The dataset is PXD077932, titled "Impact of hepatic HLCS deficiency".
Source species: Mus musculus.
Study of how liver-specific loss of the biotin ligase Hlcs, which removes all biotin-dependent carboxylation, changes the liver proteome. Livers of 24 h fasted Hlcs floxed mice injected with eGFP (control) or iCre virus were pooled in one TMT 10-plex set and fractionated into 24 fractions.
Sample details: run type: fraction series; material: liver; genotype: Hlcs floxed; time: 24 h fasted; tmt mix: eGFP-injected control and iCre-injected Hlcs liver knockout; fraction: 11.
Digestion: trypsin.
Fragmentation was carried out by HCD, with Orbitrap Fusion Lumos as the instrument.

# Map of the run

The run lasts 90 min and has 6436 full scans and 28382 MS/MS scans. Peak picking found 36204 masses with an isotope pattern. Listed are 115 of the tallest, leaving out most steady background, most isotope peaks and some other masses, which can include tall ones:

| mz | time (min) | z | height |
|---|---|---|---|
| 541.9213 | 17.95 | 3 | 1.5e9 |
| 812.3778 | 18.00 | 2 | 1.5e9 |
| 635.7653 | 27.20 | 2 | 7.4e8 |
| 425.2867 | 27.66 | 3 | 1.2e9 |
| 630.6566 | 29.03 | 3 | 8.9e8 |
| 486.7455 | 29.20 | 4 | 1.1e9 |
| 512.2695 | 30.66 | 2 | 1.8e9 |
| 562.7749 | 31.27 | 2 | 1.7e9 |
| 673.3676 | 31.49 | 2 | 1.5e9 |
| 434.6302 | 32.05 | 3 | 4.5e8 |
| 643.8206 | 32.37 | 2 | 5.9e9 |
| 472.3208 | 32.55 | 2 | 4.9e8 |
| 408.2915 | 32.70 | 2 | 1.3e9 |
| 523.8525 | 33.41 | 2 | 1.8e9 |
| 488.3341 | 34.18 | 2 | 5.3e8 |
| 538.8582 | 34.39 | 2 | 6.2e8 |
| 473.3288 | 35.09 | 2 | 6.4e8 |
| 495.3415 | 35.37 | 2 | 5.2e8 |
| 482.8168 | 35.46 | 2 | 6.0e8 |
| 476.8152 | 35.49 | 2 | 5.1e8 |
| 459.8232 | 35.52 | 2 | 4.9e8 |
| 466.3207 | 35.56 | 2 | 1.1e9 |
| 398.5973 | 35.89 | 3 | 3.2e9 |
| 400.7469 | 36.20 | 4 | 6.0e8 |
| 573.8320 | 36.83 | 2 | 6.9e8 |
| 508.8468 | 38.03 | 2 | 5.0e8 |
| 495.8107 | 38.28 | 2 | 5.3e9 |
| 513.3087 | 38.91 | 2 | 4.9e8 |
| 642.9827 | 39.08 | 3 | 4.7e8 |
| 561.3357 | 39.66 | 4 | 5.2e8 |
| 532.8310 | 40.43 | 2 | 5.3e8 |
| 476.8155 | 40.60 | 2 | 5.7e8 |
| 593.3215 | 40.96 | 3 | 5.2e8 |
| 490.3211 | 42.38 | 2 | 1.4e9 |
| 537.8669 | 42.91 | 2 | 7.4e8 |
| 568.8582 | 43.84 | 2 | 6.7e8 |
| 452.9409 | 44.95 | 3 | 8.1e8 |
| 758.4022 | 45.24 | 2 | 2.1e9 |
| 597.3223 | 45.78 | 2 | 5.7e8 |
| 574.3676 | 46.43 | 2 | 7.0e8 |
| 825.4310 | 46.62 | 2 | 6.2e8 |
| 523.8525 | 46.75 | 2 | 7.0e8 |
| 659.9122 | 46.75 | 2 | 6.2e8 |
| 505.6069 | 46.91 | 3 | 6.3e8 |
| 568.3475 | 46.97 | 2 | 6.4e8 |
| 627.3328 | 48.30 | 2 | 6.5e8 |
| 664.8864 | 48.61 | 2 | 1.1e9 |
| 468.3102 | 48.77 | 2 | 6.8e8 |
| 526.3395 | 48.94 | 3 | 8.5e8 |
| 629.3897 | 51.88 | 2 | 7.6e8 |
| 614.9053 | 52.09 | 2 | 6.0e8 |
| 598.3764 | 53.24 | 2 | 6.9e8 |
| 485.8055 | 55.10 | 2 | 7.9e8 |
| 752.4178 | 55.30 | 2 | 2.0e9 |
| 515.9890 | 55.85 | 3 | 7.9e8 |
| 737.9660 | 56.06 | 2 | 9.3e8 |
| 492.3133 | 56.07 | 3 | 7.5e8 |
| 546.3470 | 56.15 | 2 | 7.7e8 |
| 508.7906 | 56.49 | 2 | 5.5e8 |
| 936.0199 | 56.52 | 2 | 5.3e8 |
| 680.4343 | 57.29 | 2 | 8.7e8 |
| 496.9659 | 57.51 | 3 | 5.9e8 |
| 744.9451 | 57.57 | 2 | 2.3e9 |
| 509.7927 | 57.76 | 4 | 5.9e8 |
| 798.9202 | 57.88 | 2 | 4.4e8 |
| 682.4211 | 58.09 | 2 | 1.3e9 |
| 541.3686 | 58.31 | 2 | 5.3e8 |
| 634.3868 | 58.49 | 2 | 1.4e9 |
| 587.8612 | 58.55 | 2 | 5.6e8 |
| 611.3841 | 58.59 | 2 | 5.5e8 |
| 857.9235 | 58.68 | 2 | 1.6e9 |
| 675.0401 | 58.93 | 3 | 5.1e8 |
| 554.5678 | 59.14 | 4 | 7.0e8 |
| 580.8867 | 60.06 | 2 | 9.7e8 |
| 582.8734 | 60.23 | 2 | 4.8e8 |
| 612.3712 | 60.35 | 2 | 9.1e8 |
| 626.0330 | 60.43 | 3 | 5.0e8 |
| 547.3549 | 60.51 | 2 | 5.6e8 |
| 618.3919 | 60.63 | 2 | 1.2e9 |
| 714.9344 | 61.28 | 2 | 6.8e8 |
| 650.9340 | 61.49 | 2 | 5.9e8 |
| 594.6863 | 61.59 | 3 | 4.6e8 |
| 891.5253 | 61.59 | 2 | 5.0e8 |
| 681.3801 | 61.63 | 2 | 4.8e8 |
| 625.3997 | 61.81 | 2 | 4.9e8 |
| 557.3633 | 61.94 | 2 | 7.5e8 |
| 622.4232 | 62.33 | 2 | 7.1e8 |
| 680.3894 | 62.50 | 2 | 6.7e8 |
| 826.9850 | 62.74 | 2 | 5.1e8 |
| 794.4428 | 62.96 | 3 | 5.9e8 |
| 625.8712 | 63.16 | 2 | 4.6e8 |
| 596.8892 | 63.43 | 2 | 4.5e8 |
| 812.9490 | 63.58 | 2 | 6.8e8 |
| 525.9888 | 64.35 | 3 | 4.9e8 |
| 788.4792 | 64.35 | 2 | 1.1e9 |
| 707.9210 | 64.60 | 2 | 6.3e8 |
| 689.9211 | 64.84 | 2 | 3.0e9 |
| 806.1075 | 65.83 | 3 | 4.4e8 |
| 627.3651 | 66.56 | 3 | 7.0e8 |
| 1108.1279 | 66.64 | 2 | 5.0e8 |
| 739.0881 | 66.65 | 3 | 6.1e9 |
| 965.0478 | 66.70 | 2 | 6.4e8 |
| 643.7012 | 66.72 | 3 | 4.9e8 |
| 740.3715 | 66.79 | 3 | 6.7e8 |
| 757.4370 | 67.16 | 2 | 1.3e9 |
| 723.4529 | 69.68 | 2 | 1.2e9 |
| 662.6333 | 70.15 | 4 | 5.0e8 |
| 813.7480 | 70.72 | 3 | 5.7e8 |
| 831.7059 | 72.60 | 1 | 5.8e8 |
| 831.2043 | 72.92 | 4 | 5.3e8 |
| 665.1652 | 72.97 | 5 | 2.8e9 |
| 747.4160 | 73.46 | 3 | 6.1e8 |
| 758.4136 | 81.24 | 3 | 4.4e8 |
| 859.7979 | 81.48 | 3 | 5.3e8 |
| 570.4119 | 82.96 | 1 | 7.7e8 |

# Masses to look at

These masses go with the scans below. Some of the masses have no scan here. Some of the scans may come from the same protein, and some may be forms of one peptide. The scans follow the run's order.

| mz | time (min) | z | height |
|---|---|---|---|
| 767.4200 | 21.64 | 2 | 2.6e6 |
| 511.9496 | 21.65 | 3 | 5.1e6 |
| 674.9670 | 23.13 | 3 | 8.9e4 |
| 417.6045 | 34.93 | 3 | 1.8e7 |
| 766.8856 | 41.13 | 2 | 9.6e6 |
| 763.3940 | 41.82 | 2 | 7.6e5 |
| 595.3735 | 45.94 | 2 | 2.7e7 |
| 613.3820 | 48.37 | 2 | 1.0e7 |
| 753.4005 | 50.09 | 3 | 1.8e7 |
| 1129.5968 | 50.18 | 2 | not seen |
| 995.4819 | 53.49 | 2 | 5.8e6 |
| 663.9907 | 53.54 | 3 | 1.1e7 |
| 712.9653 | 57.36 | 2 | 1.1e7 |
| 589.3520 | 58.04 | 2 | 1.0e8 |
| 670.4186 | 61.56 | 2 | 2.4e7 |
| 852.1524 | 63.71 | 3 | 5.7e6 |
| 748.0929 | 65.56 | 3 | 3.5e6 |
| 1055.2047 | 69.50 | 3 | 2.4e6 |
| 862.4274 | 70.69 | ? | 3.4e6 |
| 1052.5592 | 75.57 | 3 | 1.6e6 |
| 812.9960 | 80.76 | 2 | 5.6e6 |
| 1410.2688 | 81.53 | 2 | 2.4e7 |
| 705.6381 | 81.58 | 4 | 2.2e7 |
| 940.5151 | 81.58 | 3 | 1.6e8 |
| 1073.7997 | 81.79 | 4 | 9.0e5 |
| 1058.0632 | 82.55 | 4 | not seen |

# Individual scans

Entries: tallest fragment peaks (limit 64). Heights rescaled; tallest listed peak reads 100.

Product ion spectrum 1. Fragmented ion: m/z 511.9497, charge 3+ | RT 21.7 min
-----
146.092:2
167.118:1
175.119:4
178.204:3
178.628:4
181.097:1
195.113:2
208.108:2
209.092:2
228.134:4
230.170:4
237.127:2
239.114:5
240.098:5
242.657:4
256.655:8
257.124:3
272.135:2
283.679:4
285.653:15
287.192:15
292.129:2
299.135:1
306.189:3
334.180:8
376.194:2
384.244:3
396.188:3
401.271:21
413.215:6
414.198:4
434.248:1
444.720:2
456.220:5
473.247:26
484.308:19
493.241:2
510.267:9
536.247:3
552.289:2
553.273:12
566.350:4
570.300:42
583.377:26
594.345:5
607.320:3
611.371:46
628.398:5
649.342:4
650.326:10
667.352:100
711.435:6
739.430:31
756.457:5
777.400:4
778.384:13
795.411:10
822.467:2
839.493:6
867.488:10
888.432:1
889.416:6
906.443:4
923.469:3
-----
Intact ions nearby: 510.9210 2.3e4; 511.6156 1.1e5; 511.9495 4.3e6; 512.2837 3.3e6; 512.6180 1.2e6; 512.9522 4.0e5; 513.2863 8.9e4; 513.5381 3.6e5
Suggested sequence: (+229.16)-GPQVQQPPPSNR
Confidence in the match: very high
Ion assignments: y6 (667.352); b4 (611.371); y5 (570.300); b5 (739.430); a4 (583.377); y4 (473.247); a3 (484.308); y5++ (285.653); b1 (287.192); y7-NH3 (778.384); y5-NH3 (553.273); b6 (867.488); y6-NH3 (650.326); y7 (795.411); y6++ (334.180); a5 (711.435); a6 (839.493); b4-NH3 (594.345); y4-NH3 (456.220); internal-QV (228.134); y1 (175.119); y8-NH3 (906.443); y6-H2O (649.342); tag ion (230.170); y7-H2O (777.400); internal-QQ (257.124); y8 (923.469); internal-PPSN (396.188); b2 (384.244); y4++ (237.127); y5-H2O (552.289); internal-PP (195.113); internal-PPPSN (493.241); y2-NH3 (272.135); y3 (376.194); internal-PSN (299.135); internal-PP-CO (167.118)

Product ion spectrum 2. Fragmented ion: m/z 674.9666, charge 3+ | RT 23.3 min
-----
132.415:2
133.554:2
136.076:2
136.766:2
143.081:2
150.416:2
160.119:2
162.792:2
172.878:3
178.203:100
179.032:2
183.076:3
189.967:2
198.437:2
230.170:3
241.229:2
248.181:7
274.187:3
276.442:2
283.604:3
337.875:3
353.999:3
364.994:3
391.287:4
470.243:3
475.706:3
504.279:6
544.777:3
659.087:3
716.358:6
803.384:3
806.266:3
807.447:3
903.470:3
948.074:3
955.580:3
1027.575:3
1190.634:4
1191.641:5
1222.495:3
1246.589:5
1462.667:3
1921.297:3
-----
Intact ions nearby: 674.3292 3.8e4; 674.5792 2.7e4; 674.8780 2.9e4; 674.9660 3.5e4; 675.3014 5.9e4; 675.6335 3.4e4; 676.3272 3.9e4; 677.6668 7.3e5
Suggested sequence: no confident match

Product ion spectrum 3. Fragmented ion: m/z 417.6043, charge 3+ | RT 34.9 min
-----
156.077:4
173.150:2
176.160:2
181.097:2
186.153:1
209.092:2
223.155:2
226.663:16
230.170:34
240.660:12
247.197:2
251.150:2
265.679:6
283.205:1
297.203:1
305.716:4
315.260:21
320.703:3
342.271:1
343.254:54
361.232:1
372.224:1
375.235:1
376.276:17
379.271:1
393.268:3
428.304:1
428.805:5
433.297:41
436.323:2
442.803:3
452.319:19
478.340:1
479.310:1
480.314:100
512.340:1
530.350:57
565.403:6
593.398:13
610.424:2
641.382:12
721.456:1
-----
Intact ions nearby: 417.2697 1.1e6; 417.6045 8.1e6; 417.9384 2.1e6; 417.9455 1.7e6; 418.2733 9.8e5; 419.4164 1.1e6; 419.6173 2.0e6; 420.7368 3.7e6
Suggested sequence: (+229.16)-IHLQPGK(+229.16)
Confidence in the match: very high
Ion assignments: b2 (480.314); y3 (530.350); b1 (343.254); y2 (433.297); tag ion (230.170); a1 (315.260); a2 (452.319); y1 (376.276); b3 (593.398); b2++ (240.660); y4-NH3 (641.382); y3++ (265.679); a3 (565.403); internal-HL (251.150); internal-HL-CO (223.155); b4 (721.456); y3-H2O (512.340); b3++ (297.203); b4++ (361.232)

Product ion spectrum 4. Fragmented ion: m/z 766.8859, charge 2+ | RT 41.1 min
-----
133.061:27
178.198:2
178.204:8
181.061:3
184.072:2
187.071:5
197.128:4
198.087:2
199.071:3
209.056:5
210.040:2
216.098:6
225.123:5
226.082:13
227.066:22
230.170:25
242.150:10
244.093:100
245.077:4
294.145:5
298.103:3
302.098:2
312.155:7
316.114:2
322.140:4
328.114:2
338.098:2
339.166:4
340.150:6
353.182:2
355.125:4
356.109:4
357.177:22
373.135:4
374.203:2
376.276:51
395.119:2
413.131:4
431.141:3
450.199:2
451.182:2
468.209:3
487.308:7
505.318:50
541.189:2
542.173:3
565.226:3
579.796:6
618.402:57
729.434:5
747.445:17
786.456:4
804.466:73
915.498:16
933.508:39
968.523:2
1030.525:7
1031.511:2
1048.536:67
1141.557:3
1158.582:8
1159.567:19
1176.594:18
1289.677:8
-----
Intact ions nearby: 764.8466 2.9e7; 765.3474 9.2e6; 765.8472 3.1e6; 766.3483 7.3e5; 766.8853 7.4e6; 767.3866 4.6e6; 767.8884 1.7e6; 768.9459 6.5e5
Suggested sequence: DQLQDEGELEK(+229.16)
Confidence in the match: very high
Ion assignments: b2 (244.093); y5 (804.466); y7 (1048.536); y3 (618.402); y1 (376.276); y2 (505.318); y6 (933.508); tag ion (230.170); b3 (357.177); b2-NH3 (227.066); y8-NH3 (1159.567); y8 (1176.594); y4 (747.445); y6-H2O (915.498); b2-H2O (226.082); internal-QL (242.150); y8-H2O (1158.582); y9 (1289.677); y7-H2O (1030.525); y2-H2O (487.308); b3-NH3 (340.150); y8-H2O++ (579.796); a2 (216.098); y4-H2O (729.434); internal-EG (187.071); y5-H2O (786.456); internal-QDE-H2O (355.125); internal-DE (245.077); internal-QDE (373.135); b3-H2O (339.166); b4-NH3 (468.209); internal-EGE-H2O (298.103); internal-DEGE (431.141); y7-NH3 (1031.511); internal-DEG (302.098); internal-EGE (316.114)

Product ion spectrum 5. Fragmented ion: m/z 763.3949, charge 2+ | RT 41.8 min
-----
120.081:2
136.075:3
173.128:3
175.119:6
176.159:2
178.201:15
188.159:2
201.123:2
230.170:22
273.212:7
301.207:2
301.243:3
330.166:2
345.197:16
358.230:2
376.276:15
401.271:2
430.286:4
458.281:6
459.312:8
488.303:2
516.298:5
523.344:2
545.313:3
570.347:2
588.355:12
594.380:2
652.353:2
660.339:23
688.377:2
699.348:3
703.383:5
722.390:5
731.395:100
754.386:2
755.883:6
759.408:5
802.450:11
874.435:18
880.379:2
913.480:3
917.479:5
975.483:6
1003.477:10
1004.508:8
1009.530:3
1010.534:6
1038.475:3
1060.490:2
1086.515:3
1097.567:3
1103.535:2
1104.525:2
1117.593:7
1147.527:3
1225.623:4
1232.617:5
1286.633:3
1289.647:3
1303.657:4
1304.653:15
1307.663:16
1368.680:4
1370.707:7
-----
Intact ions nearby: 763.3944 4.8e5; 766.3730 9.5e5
Suggested sequence: (+229.16)-DISDVDEM(+15.99)K(+229.16)
Confidence in the match: very high
Ion assignments: precursor-CH4SO++ (731.395); b4 (660.339); tag ion (230.170); b6 (874.435); b1 (345.197); y1 (376.276); y3-CH4SO (588.355); y5-CH4SO (802.450); b7 (1003.477); y2-CH4SO (459.312); y7-CH4SO (1004.508); y8-CH4SO (1117.593); a7 (975.483); b2 (458.281); y4-CH4SO (703.383); b5 (759.408); y6-CH4SO (917.479); a2 (430.286); b8-CH4SO (1086.515); b3 (545.313); precursor-H2O++ (754.386); y3 (652.353)

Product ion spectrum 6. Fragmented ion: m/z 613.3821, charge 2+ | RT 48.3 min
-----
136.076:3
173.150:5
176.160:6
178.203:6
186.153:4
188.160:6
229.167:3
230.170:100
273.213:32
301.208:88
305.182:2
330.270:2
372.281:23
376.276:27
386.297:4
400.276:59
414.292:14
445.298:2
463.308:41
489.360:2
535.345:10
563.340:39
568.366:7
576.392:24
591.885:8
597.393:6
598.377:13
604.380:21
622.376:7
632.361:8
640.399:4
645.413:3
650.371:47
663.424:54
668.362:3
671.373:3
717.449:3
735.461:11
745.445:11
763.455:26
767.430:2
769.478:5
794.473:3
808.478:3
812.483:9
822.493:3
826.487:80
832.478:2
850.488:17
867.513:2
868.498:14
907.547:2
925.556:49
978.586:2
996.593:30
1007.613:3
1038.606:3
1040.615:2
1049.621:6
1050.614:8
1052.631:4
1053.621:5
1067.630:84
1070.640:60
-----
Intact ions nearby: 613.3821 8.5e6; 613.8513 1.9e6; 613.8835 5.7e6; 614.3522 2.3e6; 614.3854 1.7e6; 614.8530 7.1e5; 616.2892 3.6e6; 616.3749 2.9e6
Suggested sequence: (+229.16)-AVYSLSK(+229.16)
Confidence in the match: moderate
Ion assignments: tag ion (230.170); b1 (301.208); y5 (826.487); b2 (400.276); y4 (663.424); y6 (925.556); b4 (650.371); y2 (463.308); b3 (563.340); a1 (273.213); y1 (376.276); b5 (763.455); y3 (576.392); a2 (372.281); precursor-H2O++ (604.380); b6 (850.488); a5 (735.461); b5-H2O (745.445); a3 (535.345); b4-H2O (632.361); a4 (622.376); y5-H2O (808.478); a6 (822.493); immonium Y (136.076); y4-H2O (645.413); y6-H2O (907.547); b6-H2O (832.478); y2-H2O (445.298)

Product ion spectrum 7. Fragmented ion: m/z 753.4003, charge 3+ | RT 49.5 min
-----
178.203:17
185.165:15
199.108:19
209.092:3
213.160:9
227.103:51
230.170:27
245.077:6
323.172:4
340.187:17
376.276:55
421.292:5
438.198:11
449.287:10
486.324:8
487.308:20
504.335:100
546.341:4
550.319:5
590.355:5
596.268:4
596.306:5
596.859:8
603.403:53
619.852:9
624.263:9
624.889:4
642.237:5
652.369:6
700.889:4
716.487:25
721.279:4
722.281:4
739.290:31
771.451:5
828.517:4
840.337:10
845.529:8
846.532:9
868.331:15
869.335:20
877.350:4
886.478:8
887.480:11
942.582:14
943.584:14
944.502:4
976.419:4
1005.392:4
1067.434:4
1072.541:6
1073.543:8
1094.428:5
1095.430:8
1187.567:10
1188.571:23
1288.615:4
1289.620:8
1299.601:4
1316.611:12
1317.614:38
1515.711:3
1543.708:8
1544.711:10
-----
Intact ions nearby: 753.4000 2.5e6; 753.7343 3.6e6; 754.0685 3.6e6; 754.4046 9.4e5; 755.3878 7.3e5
Suggested sequence: VLVHPPQDGEDEPELVQK(+229.16)
Confidence in the match: very high
Ion assignments: y2 (504.335); y1 (376.276); y3 (603.403); internal-EP (227.103); tag ion (230.170); y4 (716.487); y2-NH3 (487.308); internal-EP-CO (199.108); internal-PEL (340.187); a2 (185.165); y6 isotope (943.584); y6 (942.582); b12 (1316.611); internal-PPQD (438.198); b11 (1187.567); b4 (449.287); internal-PPQDGE (624.263); b2 (213.160); y5 isotope (846.532); b8 (886.478); y5 (845.529); y2-H2O (486.324); internal-ED (245.077); b10 (1072.541); a4 (421.292); b7 (771.451); internal-PQDGED (642.237); internal-PPQ (323.172); a12 (1288.615); b5 (546.341); internal-EP-H2O (209.092)

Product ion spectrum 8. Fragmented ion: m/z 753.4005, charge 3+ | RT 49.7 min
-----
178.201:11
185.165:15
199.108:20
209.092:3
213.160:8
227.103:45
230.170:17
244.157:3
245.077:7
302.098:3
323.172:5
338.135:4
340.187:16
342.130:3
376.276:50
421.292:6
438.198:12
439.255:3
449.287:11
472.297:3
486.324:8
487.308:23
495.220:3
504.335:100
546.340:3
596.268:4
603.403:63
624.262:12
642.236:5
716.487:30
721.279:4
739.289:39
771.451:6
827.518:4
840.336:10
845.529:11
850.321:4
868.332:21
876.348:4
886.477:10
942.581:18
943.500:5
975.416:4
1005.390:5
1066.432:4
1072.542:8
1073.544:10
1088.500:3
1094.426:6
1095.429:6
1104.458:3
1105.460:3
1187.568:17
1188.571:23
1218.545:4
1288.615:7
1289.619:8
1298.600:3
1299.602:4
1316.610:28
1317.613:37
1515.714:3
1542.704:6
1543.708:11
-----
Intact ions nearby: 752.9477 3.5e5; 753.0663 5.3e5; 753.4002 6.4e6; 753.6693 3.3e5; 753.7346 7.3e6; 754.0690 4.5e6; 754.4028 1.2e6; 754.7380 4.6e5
The same precursor as scan 7 and at about the same time. Shared peaks include scan 7's b11, b12, y1, y2, y3, y4, y5 and y6.
Suggested sequence: VLVHPPQDGEDEPELVQK(+229.16)
Confidence in the match: very high
Ion assignments: y2 (504.335); y3 (603.403); y1 (376.276); internal-EP (227.103); b12 isotope (1317.613); y4 (716.487); b12 (1316.610); y2-NH3 (487.308); b11 isotope (1188.571); internal-EP-CO (199.108); y6 (942.581); b11 (1187.568); tag ion (230.170); internal-PEL (340.187); a2 (185.165); internal-PPQD (438.198); internal-PPQDGE (624.262); b4 (449.287); y5 (845.529); b8 (886.477); b10 isotope (1073.544); b2 (213.160); y2-H2O (486.324); a12 isotope (1289.619); b10 (1072.542); internal-ED (245.077); a12 (1288.615); b7 (771.451); a4 (421.292); b14 (1542.704); internal-PPQ (323.172); b9 (943.500); internal-PQDGED (642.236); b12-H2O isotope (1299.602); y5-H2O (827.518); internal-EP-H2O (209.092); y2-NH3++ (244.157); internal-DEP (342.130); internal-PPQDG (495.220); internal-DGE (302.098); b5 (546.340); internal-PELV (439.255); b12-H2O (1298.600)

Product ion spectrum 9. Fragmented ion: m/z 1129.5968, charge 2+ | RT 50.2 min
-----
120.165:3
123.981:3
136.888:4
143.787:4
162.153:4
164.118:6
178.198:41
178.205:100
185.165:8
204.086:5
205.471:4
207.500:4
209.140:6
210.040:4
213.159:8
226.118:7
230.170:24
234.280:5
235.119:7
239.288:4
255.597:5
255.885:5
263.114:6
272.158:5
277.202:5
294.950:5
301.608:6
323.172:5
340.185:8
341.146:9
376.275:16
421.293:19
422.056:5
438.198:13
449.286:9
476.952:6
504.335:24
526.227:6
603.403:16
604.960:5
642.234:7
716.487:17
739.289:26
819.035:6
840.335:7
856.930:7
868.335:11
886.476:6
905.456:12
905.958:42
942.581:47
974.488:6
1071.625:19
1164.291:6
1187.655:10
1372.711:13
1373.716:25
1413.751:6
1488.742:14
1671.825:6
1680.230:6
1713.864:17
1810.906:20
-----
The same neutral mass as scan 7, in a different charge state. Shared peaks include that scan's b2, b4, b8, y1, y2, y3, y4 and y6.
Suggested sequence: VLVHPPQDGEDEPELVQK(+229.16)
Confidence in the match: very high
Ion assignments: y6 (942.581); y2 (504.335); tag ion (230.170); y7 (1071.625); a4 (421.293); y4 (716.487); y1 (376.275); y3 (603.403); internal-PPQD (438.198); y10 (1372.711); y14++ (905.456); internal-PQD (341.146); b4 (449.286); b2 (213.159); internal-PEL (340.185); a2 (185.165); y13++ (856.930); internal-PQDGED (642.234); b8 (886.476); internal-PPQ (323.172)

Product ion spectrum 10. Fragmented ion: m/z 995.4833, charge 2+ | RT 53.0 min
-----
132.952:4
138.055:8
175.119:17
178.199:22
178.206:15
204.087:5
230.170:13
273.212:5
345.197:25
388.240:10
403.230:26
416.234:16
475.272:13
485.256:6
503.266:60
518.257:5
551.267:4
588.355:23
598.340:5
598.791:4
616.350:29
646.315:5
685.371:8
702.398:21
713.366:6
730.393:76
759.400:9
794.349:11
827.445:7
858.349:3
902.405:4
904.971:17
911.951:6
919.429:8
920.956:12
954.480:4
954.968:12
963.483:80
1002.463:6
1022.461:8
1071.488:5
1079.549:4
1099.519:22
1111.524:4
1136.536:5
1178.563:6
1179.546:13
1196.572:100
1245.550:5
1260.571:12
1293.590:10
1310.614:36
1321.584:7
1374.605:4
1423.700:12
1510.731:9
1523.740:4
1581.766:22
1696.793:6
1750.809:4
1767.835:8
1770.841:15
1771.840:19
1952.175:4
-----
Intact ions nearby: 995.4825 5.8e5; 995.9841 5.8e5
Suggested sequence: (+229.16)-DASINPPM(+15.99)C(+57.02)LQDVER
Confidence in the match: very high
Ion assignments: y10-CH4SO (1196.572); precursor-CH4SO++ (963.483); b5 (730.393); b3 (503.266); y11-CH4SO (1310.614); b4 (616.350); y3 (403.230); b1 (345.197); a4 (588.355); y14-CH4SO (1581.766); y9-CH4SO (1099.519); a5 (702.398); y1 (175.119); b2 (416.234); tag ion (230.170); a3 (475.272); y12-CH4SO (1423.700); y10 (1260.571); a2 (388.240); y13-CH4SO (1510.731); y6 (759.400); y7 (919.429); b6 (827.445); b3-H2O (485.256); y8-CH4SO (1002.463); b5-NH3 (713.366); y5 (646.315); y4 (518.257); b4-H2O (598.340); y11 (1374.605); b12-CH4SO (1523.740); y7-NH3 (902.405)

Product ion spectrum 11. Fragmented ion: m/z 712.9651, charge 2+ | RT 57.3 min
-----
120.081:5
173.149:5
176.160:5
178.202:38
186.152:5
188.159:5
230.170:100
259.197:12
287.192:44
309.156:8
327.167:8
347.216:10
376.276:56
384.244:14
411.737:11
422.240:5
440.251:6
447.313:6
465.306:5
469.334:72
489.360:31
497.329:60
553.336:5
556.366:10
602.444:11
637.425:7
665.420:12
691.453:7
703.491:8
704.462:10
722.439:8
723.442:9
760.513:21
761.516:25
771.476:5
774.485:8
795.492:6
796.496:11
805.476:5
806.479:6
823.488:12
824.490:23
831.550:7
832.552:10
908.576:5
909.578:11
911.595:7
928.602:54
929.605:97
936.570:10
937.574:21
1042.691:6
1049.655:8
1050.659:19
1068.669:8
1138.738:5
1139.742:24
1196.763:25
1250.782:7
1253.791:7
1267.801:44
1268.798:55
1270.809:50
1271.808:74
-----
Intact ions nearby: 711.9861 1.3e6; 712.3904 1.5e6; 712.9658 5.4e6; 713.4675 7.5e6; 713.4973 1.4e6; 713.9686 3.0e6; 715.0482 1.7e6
Suggested sequence: (+229.16)-GPLPAGTILK(+229.16)
Confidence in the match: very high
Ion assignments: tag ion (230.170); a3 (469.334); b3 (497.329); y1 (376.276); y7 (928.602); b1 (287.192); y2 (489.360); y5 (760.513); b2 (384.244); b5 (665.420); b7 (823.488); a1 (259.197); y3 (602.444); b8 (936.570); y4 (703.491); internal-PAGT (327.167); b6 (722.439); b9 (1049.655); y6 (831.550); a5 (637.425); a7 (795.492); internal-PAGTI (440.251); a8 (908.576); internal-PAGTIL (553.336); y9 (1138.738); b7-H2O (805.476)

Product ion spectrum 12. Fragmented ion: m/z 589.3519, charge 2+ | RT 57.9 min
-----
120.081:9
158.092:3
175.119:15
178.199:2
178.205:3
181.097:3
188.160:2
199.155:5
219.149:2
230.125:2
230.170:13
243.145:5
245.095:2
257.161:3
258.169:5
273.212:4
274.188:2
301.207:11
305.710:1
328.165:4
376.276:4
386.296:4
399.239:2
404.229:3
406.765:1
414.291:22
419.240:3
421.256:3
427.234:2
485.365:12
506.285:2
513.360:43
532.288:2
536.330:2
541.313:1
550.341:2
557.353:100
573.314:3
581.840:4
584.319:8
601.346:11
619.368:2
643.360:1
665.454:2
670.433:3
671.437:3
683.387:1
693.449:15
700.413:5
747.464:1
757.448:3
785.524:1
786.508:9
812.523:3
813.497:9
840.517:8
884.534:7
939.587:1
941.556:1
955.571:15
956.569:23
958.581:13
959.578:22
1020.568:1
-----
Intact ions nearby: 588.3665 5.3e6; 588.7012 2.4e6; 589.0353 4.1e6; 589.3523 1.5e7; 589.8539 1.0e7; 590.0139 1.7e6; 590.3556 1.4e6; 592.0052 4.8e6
Suggested sequence: (+229.16)-ALVPM(+15.99)FVR
Confidence in the match: very high
Ion assignments: precursor-CH4SO++ (557.353); b3 (513.360); b2 (414.291); b5-CH4SO (693.449); y1 (175.119); tag ion (230.170); a3 (485.365); b1 (301.207); y5-CH4SO (601.346); y7-CH4SO (813.497); immonium F (120.081); b6-CH4SO (840.517); y6-CH4SO (700.413); a2 (386.296); a1 (273.212); b5 (757.448); y3-NH3 (404.229); y3 (421.256); y2-NH3 (257.161); y1-NH3 (158.092); y2 (274.188); b7-CH4SO (939.587)

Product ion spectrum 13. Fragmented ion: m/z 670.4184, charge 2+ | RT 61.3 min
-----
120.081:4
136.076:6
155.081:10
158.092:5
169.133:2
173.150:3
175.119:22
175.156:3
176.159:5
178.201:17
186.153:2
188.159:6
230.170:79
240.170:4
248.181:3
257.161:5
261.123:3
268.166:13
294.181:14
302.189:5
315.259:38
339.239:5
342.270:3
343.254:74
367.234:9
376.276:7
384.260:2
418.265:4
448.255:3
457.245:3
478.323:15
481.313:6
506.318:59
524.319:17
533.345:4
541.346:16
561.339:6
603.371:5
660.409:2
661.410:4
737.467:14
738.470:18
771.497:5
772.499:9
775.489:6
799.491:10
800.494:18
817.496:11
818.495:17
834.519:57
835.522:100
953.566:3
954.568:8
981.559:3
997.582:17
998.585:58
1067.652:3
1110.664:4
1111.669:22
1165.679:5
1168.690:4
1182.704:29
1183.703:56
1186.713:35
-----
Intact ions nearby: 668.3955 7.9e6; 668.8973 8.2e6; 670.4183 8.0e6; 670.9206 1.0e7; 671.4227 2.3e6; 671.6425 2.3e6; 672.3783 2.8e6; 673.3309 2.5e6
Suggested sequence: (+229.16)-LYPPVPGIVR
Confidence in the match: very high
Ion assignments: tag ion (230.170); b1 (343.254); b2 (506.318); y8 (834.519); a1 (315.259); y1 (175.119); y5-NH3 (524.319); y9 (997.582); y5 (541.346); a2 (478.323); internal-PPV (294.181); y7 (737.467); internal-PGI (268.166); y8-NH3 (817.496); b5 (799.491); internal-VPGI (367.234); internal-PPVPGI (561.339); immonium Y (136.076); y2-NH3 (257.161); b3 (603.371); a5 (771.497); y1-NH3 (158.092); precursor-H2O++ (661.410); b7 (953.566); internal-YPPV (457.245); internal-PPVPG (448.255)

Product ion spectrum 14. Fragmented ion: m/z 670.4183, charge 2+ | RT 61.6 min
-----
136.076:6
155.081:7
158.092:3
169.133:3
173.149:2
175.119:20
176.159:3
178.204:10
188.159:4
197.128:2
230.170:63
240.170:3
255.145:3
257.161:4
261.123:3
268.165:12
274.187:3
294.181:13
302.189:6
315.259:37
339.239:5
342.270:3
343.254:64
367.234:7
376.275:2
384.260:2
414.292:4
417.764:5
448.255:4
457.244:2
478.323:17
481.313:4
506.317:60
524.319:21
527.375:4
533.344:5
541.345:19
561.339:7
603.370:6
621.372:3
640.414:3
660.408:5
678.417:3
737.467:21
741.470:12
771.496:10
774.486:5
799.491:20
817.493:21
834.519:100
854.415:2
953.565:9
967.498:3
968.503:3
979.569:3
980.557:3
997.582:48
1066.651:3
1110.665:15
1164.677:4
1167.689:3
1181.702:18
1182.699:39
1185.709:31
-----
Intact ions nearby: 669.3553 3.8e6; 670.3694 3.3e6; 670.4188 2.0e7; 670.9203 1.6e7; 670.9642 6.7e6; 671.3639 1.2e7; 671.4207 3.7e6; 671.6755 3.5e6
Same precursor as scan 13 and at about the same time. Recurring here: scan 13's b3, b5, b7, y1, y5, y7, y8 and y9.
Suggested sequence: (+229.16)-LYPPVPGIVR
Confidence in the match: very high
Ion assignments: y8 (834.519); b1 (343.254); tag ion (230.170); b2 (506.317); y9 (997.582); a1 (315.259); y5-NH3 (524.319); y7 (737.467); y8-NH3 (817.493); b5 (799.491); y1 (175.119); y5 (541.345); a2 (478.323); internal-PPV (294.181); internal-PGI (268.165); a5 (771.496); b7 (953.565); internal-PG (155.081); internal-PPVPGI (561.339); internal-VPGI (367.234); immonium Y (136.076); b3 (603.370); y8++ (417.764); y2-NH3 (257.161); internal-PPVPG (448.255); y1-NH3 (158.092); y2 (274.187); internal-YP (261.123); internal-PV-CO (169.133); y9-NH3 (980.557); b8 (1066.651); y6 (640.414); internal-YPPV (457.244); internal-PV (197.128)

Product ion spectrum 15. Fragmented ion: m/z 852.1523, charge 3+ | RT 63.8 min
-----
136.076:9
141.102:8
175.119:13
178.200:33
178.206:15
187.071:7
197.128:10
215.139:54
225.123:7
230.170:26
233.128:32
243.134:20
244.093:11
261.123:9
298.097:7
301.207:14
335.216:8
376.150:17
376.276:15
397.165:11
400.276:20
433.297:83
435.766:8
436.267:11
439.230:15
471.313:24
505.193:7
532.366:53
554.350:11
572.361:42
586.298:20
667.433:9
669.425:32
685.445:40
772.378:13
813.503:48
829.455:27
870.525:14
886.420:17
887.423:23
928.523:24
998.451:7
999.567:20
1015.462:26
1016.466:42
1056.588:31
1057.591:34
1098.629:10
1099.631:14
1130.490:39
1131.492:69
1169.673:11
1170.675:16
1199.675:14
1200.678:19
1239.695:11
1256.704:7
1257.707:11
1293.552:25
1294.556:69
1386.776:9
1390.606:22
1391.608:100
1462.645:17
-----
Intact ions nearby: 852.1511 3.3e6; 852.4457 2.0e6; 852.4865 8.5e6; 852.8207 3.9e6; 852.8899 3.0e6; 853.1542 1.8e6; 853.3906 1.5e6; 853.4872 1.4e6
Suggested sequence: (+229.16)-AVATLQGEGLSVTGIVC(+57.02)HVGK(+229.16)
Confidence in the match: very high
Ion assignments: y2 (433.297); y3 (532.366); b6 (813.503); b4 (572.361); b5 (685.445); b9 isotope (1057.591); y4 (669.425); b9 (1056.588); y5 (829.455); tag ion (230.170); b3 (471.313); y6 (928.523); b2 (400.276); b8 (999.567); y9 isotope (1200.678); y1 (376.276); b7 (870.525); y9 (1199.675); b1 (301.207); y8 isotope (1099.631); internal-GEG (244.093); internal-VC(+57.02)H (397.165); b11 isotope (1257.707); b4-H2O (554.350); b10 (1169.673); y8 (1098.629); b5-H2O (667.433); y4++ (335.216); b11 (1256.704)

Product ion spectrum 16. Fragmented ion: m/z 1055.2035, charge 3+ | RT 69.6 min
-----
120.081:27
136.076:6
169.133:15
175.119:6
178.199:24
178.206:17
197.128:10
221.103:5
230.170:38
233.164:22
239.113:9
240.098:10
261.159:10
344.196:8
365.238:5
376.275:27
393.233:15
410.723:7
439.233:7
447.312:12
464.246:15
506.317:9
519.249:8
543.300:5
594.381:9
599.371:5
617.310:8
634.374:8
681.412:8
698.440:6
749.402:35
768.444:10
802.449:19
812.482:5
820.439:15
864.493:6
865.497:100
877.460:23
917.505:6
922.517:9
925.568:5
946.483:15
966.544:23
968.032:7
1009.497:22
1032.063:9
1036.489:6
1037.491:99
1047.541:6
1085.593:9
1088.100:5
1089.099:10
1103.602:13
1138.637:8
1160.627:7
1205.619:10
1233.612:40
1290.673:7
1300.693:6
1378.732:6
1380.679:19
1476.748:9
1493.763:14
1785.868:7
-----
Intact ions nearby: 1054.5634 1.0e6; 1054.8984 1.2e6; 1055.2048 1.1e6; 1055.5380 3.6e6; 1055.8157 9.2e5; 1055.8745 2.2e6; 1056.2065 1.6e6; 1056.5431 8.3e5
Suggested sequence: (+229.16)-YLQDAGC(+57.02)PVFLYEFQHTPSSFAK(+229.16)
Confidence in the match: very high
Ion assignments: y6 (865.497); b7 (1037.491); b9 (1233.612); tag ion (230.170); b4 (749.402); immonium F (120.081); y1 (376.275); y7 (966.544); b6 (877.460); a7 (1009.497); internal-FL-CO (233.164); b10 (1380.679); b1 (393.233); b5 (820.439); internal-PV-CO (169.133); b11 (1493.763); y8 (1103.602); y2 (447.312); internal-FL (261.159); a9 (1205.619); internal-PV (197.128); y5 (768.444); b11-NH3 (1476.748); internal-HT (239.113); b2 (506.317); y8-H2O (1085.593); y3 (594.381); internal-PVF (344.196); y4 (681.412); b3 (634.374); b13 (1785.868); immonium Y (136.076); y10 (1378.732); a1 (365.238); y8-H2O++ (543.300); internal-HT-H2O (221.103)

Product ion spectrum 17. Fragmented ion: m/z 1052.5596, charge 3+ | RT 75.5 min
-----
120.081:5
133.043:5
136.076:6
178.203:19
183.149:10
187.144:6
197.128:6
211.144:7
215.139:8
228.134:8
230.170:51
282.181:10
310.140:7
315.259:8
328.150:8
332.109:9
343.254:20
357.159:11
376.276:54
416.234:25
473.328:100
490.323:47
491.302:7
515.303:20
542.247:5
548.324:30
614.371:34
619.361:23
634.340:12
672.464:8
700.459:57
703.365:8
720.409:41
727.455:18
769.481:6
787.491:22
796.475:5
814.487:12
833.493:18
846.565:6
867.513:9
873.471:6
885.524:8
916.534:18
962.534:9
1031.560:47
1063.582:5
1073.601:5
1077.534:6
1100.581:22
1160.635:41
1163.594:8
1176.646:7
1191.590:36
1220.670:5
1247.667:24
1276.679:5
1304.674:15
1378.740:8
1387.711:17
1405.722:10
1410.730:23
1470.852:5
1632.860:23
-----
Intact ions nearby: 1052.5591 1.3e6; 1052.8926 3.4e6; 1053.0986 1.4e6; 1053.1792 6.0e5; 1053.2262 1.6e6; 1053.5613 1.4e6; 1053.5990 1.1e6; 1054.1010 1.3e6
Suggested sequence: (+229.16)-IFPISEDC(+57.02)LTLNIYSPTEITAGDK(+229.16)
Confidence in the match: very high
Ion assignments: b4 (700.459); y1 (376.276); tag ion (230.170); b7 (1031.560); b2 (490.323); y5 (720.409); y9 (1160.635); b8 (1191.590); y3 (548.324); y10 (1247.667); y4 (619.361); b12 (1632.860); y11 (1410.730); b5 (787.491); b1 (343.254); b6 (916.534); y6 (833.493); b10-H2O (1387.711); b9 (1304.674); b10 (1405.722); internal-PI-CO (183.149); y7 (962.534); internal-SED (332.109); internal-LN (228.134); a1 (315.259); a8 (1163.594); a4 (672.464); internal-PTE (328.150); internal-LT (215.139); internal-PI (211.144); y2 (491.302); internal-PTE-H2O (310.140); immonium Y (136.076); internal-LT-H2O (197.128); internal-LT-CO (187.144); b5-H2O (769.481); y8 (1063.582); a9 (1276.679); immonium C(cam) (133.043); internal-PISED (542.247); immonium F (120.081)
Probably co-isolated: (+229.16)-ADVVISAFGSVLEDPK(+229.16), 2+, precursor 1053.10. Ions: b2 (416.234); y2 (473.328); b3 (515.303); b4 (614.371); b5 (727.455); b6 (814.487); b7 (885.524); y8 (1073.601); b10 (1176.646); y9 (1220.670); y11 (1378.740)

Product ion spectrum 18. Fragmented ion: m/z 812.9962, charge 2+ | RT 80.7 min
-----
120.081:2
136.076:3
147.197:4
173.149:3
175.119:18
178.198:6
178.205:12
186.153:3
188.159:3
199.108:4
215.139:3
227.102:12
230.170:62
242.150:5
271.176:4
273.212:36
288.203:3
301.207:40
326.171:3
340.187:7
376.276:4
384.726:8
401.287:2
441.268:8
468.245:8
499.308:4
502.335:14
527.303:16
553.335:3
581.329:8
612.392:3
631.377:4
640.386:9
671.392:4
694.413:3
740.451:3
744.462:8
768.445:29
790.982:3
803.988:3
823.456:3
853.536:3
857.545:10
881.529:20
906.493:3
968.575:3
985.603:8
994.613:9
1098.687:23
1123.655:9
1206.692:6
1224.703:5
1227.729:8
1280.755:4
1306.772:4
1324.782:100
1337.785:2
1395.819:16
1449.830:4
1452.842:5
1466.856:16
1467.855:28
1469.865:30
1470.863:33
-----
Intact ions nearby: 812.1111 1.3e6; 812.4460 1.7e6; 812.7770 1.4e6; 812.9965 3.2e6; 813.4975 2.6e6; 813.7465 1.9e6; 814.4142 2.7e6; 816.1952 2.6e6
Suggested sequence: (+229.16)-APELQLLETLLR
Confidence in the match: very high
Ion assignments: y11 (1324.782); tag ion (230.170); b1 (301.207); a1 (273.212); b5 (768.445); y9 (1098.687); b6 (881.529); y1 (175.119); b3 (527.303); y4 (502.335); internal-PE (227.102); y7 (857.545); b4 (640.386); b8 (1123.655); b7 (994.613); y8 (985.603); y10 (1227.729); internal-PELQL (581.329); y6 (744.462); internal-PELQ (468.245); internal-PEL (340.187); b9-H2O (1206.692); b9 (1224.703); internal-LQ (242.150); internal-PE-CO (199.108); y5 (631.377); y11-H2O (1306.772); y2-NH3 (271.176); a3 (499.308); y8-NH3 (968.575); a4 (612.392); a5 (740.451); precursor-H2O++ (803.988); internal-TL (215.139); internal-PELQLL (694.413); a6 (853.536); y2 (288.203); b10 (1337.785); y3 (401.287)

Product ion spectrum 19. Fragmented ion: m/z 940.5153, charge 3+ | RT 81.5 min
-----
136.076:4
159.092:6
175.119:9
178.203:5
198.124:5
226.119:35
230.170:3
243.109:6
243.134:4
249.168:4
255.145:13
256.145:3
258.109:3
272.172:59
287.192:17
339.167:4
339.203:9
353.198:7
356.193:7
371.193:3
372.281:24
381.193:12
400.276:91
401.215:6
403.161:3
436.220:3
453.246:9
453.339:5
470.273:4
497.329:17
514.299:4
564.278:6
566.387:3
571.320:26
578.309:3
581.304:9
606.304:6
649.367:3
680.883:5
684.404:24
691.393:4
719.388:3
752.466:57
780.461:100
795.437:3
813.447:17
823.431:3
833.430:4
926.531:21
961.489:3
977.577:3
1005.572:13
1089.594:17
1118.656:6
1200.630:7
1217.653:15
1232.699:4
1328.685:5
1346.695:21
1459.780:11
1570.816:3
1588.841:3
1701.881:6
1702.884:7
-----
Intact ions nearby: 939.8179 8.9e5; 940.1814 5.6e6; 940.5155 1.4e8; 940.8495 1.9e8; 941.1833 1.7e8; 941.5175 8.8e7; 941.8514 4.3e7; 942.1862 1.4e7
Suggested sequence: (+229.16)-GLPPWPQLNQLEQYLEIGLEPR
Confidence in the match: very high
Ion assignments: b5 (780.461); b2 (400.276); y2 (272.172); a5 (752.466); internal-PQ (226.119); y5 (571.320); a2 (372.281); y6 (684.404); y11 (1346.695); y8 (926.531); b3 (497.329); y9 (1089.594); y7 (813.447); b1 (287.192); y10 (1217.653); y2-NH3 (255.145); b7 (1005.572); internal-PPW (381.193); y12 (1459.780); y1 (175.119); internal-PQLN (453.246); internal-PQL (339.203); internal-PQLNQ (581.304); y14 isotope (1702.884); internal-QLN (356.193); y10-NH3 (1200.630); internal-PPWPQ (606.304); b8 (1118.656); internal-NQ (243.109); y3 (401.215); immonium W (159.092); y14 (1701.881); y11-H2O (1328.685); internal-PQ-CO (198.124); internal-LE (243.134); immonium Y (136.076); b9 (1232.699); y4 (514.299); internal-PPWPQL (719.388); internal-QLE (371.193); a7 (977.577); internal-EQ (258.109); y13-NH3 (1570.816); tag ion (230.170); y7-H2O (795.437)

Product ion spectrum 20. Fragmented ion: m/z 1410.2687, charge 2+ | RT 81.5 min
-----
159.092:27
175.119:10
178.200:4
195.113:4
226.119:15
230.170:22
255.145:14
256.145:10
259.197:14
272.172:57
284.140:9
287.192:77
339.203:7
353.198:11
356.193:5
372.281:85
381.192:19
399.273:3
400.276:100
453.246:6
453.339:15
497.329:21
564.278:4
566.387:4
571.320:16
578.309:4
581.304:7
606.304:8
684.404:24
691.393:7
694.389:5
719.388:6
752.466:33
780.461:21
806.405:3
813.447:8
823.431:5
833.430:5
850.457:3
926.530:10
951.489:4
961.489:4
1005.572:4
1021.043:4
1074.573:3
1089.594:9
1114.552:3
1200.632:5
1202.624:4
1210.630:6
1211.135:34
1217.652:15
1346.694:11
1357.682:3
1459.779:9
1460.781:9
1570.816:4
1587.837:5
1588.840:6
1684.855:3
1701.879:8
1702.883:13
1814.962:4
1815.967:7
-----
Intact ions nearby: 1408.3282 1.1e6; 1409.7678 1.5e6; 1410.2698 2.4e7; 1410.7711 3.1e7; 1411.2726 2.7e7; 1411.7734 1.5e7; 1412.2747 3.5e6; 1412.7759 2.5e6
Same neutral mass as scan 19, at another charge and at about the same time. Shared peaks include that scan's y6, y7, y8, y9, y10, y11, y12 and y14.
Suggested sequence: (+229.16)-GLPPWPQLNQLEQYLEIGLEPR
Confidence in the match: very high
Ion assignments: b2 (400.276); a2 (372.281); b1 (287.192); y2 (272.172); a5 (752.466); immonium W (159.092); y6 (684.404); tag ion (230.170); b5 (780.461); b3 (497.329); internal-PPW (381.192); y5 (571.320); internal-PQ (226.119); y10 (1217.652); a1 (259.197); y2-NH3 (255.145); y14 isotope (1702.883); y11 (1346.694); y1 (175.119); y8 (926.530); internal-PW-CO (256.145); y9 (1089.594); y12 isotope (1460.781); y12 (1459.779); internal-PW (284.140); y7 (813.447); y14 (1701.879); internal-PPWPQ (606.304); y15 isotope (1815.967); internal-PQLNQ (581.304); internal-PQL (339.203); y13 isotope (1588.840); internal-PQLN (453.246); internal-PPWPQL (719.388); y20++ (1210.630); y13 (1587.837); y10-NH3 (1200.632); internal-PQLNQL (694.389); internal-QLN (356.193); y15 (1814.962); y13-NH3 (1570.816); b7 (1005.572); internal-PP (195.113); y14-NH3 (1684.855)

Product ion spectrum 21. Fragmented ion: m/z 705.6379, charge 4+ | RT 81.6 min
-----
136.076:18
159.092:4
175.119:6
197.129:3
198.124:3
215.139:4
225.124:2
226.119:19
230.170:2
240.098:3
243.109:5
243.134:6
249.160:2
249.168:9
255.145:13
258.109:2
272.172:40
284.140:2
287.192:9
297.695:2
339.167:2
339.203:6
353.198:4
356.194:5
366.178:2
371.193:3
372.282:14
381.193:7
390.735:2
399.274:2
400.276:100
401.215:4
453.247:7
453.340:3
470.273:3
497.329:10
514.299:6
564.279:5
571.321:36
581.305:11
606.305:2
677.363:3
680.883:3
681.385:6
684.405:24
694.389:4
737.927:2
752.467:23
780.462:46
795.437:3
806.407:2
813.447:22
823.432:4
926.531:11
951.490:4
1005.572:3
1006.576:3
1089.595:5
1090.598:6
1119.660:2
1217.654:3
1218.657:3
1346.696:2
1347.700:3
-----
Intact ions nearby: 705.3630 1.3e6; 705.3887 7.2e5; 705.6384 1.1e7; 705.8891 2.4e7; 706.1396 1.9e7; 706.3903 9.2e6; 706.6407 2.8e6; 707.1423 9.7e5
The same neutral mass as scan 20, at another charge and at about the same time. Recurring here: that scan's y2, y5, y6, y7, y8, y9, y10 and y11.
Suggested sequence: (+229.16)-GLPPWPQLNQLEQYLEIGLEPR
Confidence in the match: very high
Ion assignments: b2 (400.276); b5 (780.462); y2 (272.172); y5 (571.321); y6 (684.405); a5 (752.467); y7 (813.447); internal-PQ (226.119); immonium Y (136.076); a2 (372.282); y2-NH3 (255.145); y8 (926.531); internal-PQLNQ (581.305); b3 (497.329); b1 (287.192); internal-PPW (381.193); internal-PQLN (453.247); internal-PQL (339.203); y4 (514.299); y1 (175.119); internal-LE (243.134); y9 isotope (1090.598); y9 (1089.595); internal-QLN (356.194); internal-NQ (243.109); internal-PQLNQL (694.389); y3 (401.215); internal-LE-CO (215.139); immonium W (159.092); b7 isotope (1006.576); b7 (1005.572); y11 isotope (1347.700); y7-H2O (795.437); y10 isotope (1218.657); internal-EQ-H2O (240.098); y10 (1217.654); internal-PQ-CO (198.124); internal-QLE (371.193); y11 (1346.696); internal-PW (284.140); internal-EQ (258.109); tag ion (230.170); internal-PPWPQ (606.305); internal-LE-H2O (225.124)

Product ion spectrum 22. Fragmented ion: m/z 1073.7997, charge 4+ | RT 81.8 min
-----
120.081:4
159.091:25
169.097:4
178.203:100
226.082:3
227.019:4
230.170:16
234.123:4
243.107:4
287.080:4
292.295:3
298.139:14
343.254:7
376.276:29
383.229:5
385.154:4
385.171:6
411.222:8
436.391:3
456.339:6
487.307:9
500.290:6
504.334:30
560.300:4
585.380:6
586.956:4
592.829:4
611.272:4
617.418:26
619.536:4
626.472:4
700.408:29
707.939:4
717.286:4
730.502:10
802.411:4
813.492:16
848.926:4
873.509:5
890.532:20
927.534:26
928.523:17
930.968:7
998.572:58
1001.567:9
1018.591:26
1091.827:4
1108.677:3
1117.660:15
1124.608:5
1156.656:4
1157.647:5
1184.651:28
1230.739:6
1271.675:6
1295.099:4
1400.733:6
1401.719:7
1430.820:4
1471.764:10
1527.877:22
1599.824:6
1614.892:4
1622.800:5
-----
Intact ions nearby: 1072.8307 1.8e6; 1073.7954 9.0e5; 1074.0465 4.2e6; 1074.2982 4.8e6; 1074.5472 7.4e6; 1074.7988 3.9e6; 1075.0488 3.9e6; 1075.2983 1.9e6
Suggested sequence: (+229.16)-ILEDLNAWSEAQNFANSVAC(+57.02)GSASPAELVQC(+57.02)LLQK(+229.16)
Confidence in the match: very high
Ion assignments: b7 (998.572); y2 (504.334); y1 (376.276); b4 (700.408); b8 (1184.651); y3 (617.418); y6 (1018.591); b6 (927.534); immonium W (159.091); y11 (1527.877); y5 (890.532); tag ion (230.170); b5 (813.492); y7 (1117.660); internal-PAE (298.139); b11 (1471.764); y4 (730.502); y6-NH3 (1001.567); y2-NH3 (487.307); internal-PAEL (411.222); b1 (343.254); internal-SPAE (385.171); y8 (1230.739); b12 (1599.824); b2 (456.339); b3 (585.380); b10 (1400.733); b9 (1271.675); y5-NH3 (873.509); a8 (1156.656); y10 (1430.820); internal-PA (169.097); immonium F (120.081); internal-QN (243.107)

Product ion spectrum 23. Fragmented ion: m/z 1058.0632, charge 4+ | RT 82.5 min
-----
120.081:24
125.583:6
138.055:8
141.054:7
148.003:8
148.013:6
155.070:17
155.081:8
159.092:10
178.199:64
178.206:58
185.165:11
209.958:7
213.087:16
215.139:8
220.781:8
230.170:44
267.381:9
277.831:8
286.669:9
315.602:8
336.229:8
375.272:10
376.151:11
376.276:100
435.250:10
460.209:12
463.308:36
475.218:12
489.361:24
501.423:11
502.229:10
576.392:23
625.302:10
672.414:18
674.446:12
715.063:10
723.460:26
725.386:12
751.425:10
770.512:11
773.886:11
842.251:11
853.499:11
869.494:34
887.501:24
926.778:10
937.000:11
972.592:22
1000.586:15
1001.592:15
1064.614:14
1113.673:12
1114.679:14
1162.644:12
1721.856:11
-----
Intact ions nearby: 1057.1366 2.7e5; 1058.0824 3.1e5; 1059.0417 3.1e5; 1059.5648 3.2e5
Suggested sequence: (+229.16)-LTEVQSIITATSANTELVLETLSQMDDLEEFLSK(+229.16) as its M+2 isotope
Confidence in the match: low
Ion assignments: y1 (376.276); tag ion (230.170); y2 (463.308); b6-H2O (869.494); y4 (723.460); b6 (887.501); immonium F (120.081); y3 (576.392); a7 (972.592); b4 (672.414); b7 isotope (1001.592); b7 (1000.586); b8 isotope (1114.679); b8 (1113.673)

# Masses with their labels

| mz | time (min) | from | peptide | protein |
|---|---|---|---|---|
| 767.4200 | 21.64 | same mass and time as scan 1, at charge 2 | (+229.16)-GPQVQQPPPSNR | Sec23a |
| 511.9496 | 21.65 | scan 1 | (+229.16)-GPQVQQPPPSNR | Sec23a |
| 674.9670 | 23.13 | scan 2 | unknown | - |
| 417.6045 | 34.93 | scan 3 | (+229.16)-IHLQPGK(+229.16) | Itih2 |
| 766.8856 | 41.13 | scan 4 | DQLQDEGELEK(+229.16) | Cyp4a10 |
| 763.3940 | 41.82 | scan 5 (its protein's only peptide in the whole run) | (+229.16)-DISDVDEM(+15.99)K(+229.16) | Rint1 (rests on one peptide) |
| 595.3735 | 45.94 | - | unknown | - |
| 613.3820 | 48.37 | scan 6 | (+229.16)-AVYSLSK(+229.16) (uncertain) | - |
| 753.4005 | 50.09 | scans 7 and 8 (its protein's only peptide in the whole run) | VLVHPPQDGEDEPELVQK(+229.16) | Clpp (rests on one peptide) |
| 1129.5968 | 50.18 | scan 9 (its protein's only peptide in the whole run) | VLVHPPQDGEDEPELVQK(+229.16) | Clpp (rests on one peptide) |
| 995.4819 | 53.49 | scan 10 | (+229.16)-DASINPPM(+15.99)C(+57.02)LQDVER | Ces3a |
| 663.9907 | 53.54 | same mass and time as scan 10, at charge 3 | (+229.16)-DASINPPM(+15.99)C(+57.02)LQDVER | Ces3a |
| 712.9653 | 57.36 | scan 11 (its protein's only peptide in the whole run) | (+229.16)-GPLPAGTILK(+229.16) | Hcfc1 (rests on one peptide) |
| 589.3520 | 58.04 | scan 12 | (+229.16)-ALVPM(+15.99)FVR | Por |
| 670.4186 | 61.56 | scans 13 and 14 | (+229.16)-LYPPVPGIVR | Cyp4a10 |
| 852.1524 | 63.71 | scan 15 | (+229.16)-AVATLQGEGLSVTGIVC(+57.02)HVGK(+229.16) | Dhrs4 |
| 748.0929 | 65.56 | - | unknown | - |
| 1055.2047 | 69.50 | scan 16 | (+229.16)-YLQDAGC(+57.02)PVFLYEFQHTPSSFAK(+229.16) | Ces3a |
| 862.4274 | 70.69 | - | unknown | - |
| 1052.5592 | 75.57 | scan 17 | (+229.16)-IFPISEDC(+57.02)LTLNIYSPTEITAGDK(+229.16) | Ces3a (or a close relative) |
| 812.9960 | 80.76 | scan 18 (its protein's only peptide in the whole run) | (+229.16)-APELQLLETLLR | Uncharacterized protein C2orf72 homolog (Q9CYS6) (rests on one peptide) |
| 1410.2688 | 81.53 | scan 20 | (+229.16)-GLPPWPQLNQLEQYLEIGLEPR | Ces3a |
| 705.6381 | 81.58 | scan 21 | (+229.16)-GLPPWPQLNQLEQYLEIGLEPR | Ces3a |
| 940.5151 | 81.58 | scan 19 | (+229.16)-GLPPWPQLNQLEQYLEIGLEPR | Ces3a |
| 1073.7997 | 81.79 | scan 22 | (+229.16)-ILEDLNAWSEAQNFANSVAC(+57.02)GSASPAELVQC(+57.02)LLQK(+229.16) | Ces3a |
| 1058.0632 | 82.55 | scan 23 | (+229.16)-LTEVQSIITATSANTELVLETLSQMDDLEEFLSK(+229.16) as its M+2 isotope (uncertain) | Itih2, if the peptide is right |

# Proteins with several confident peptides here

- Scans 4, 13 and 14: 2 peptides of Cytochrome P450 4A10 (Cyp4a10, O88833). These scans cover residues 271-281 and 381-390 of its 509 residues.
- Scans 10, 16, 17, 19, 20, 21 and 22: 5 peptides of Carboxylesterase 3A (Ces3a, Q63880). These scans cover residues 92-106, 120-143, 265-299, 428-450 and 513-534 of its 571 residues. 1 of the peptides could also come from a close relative.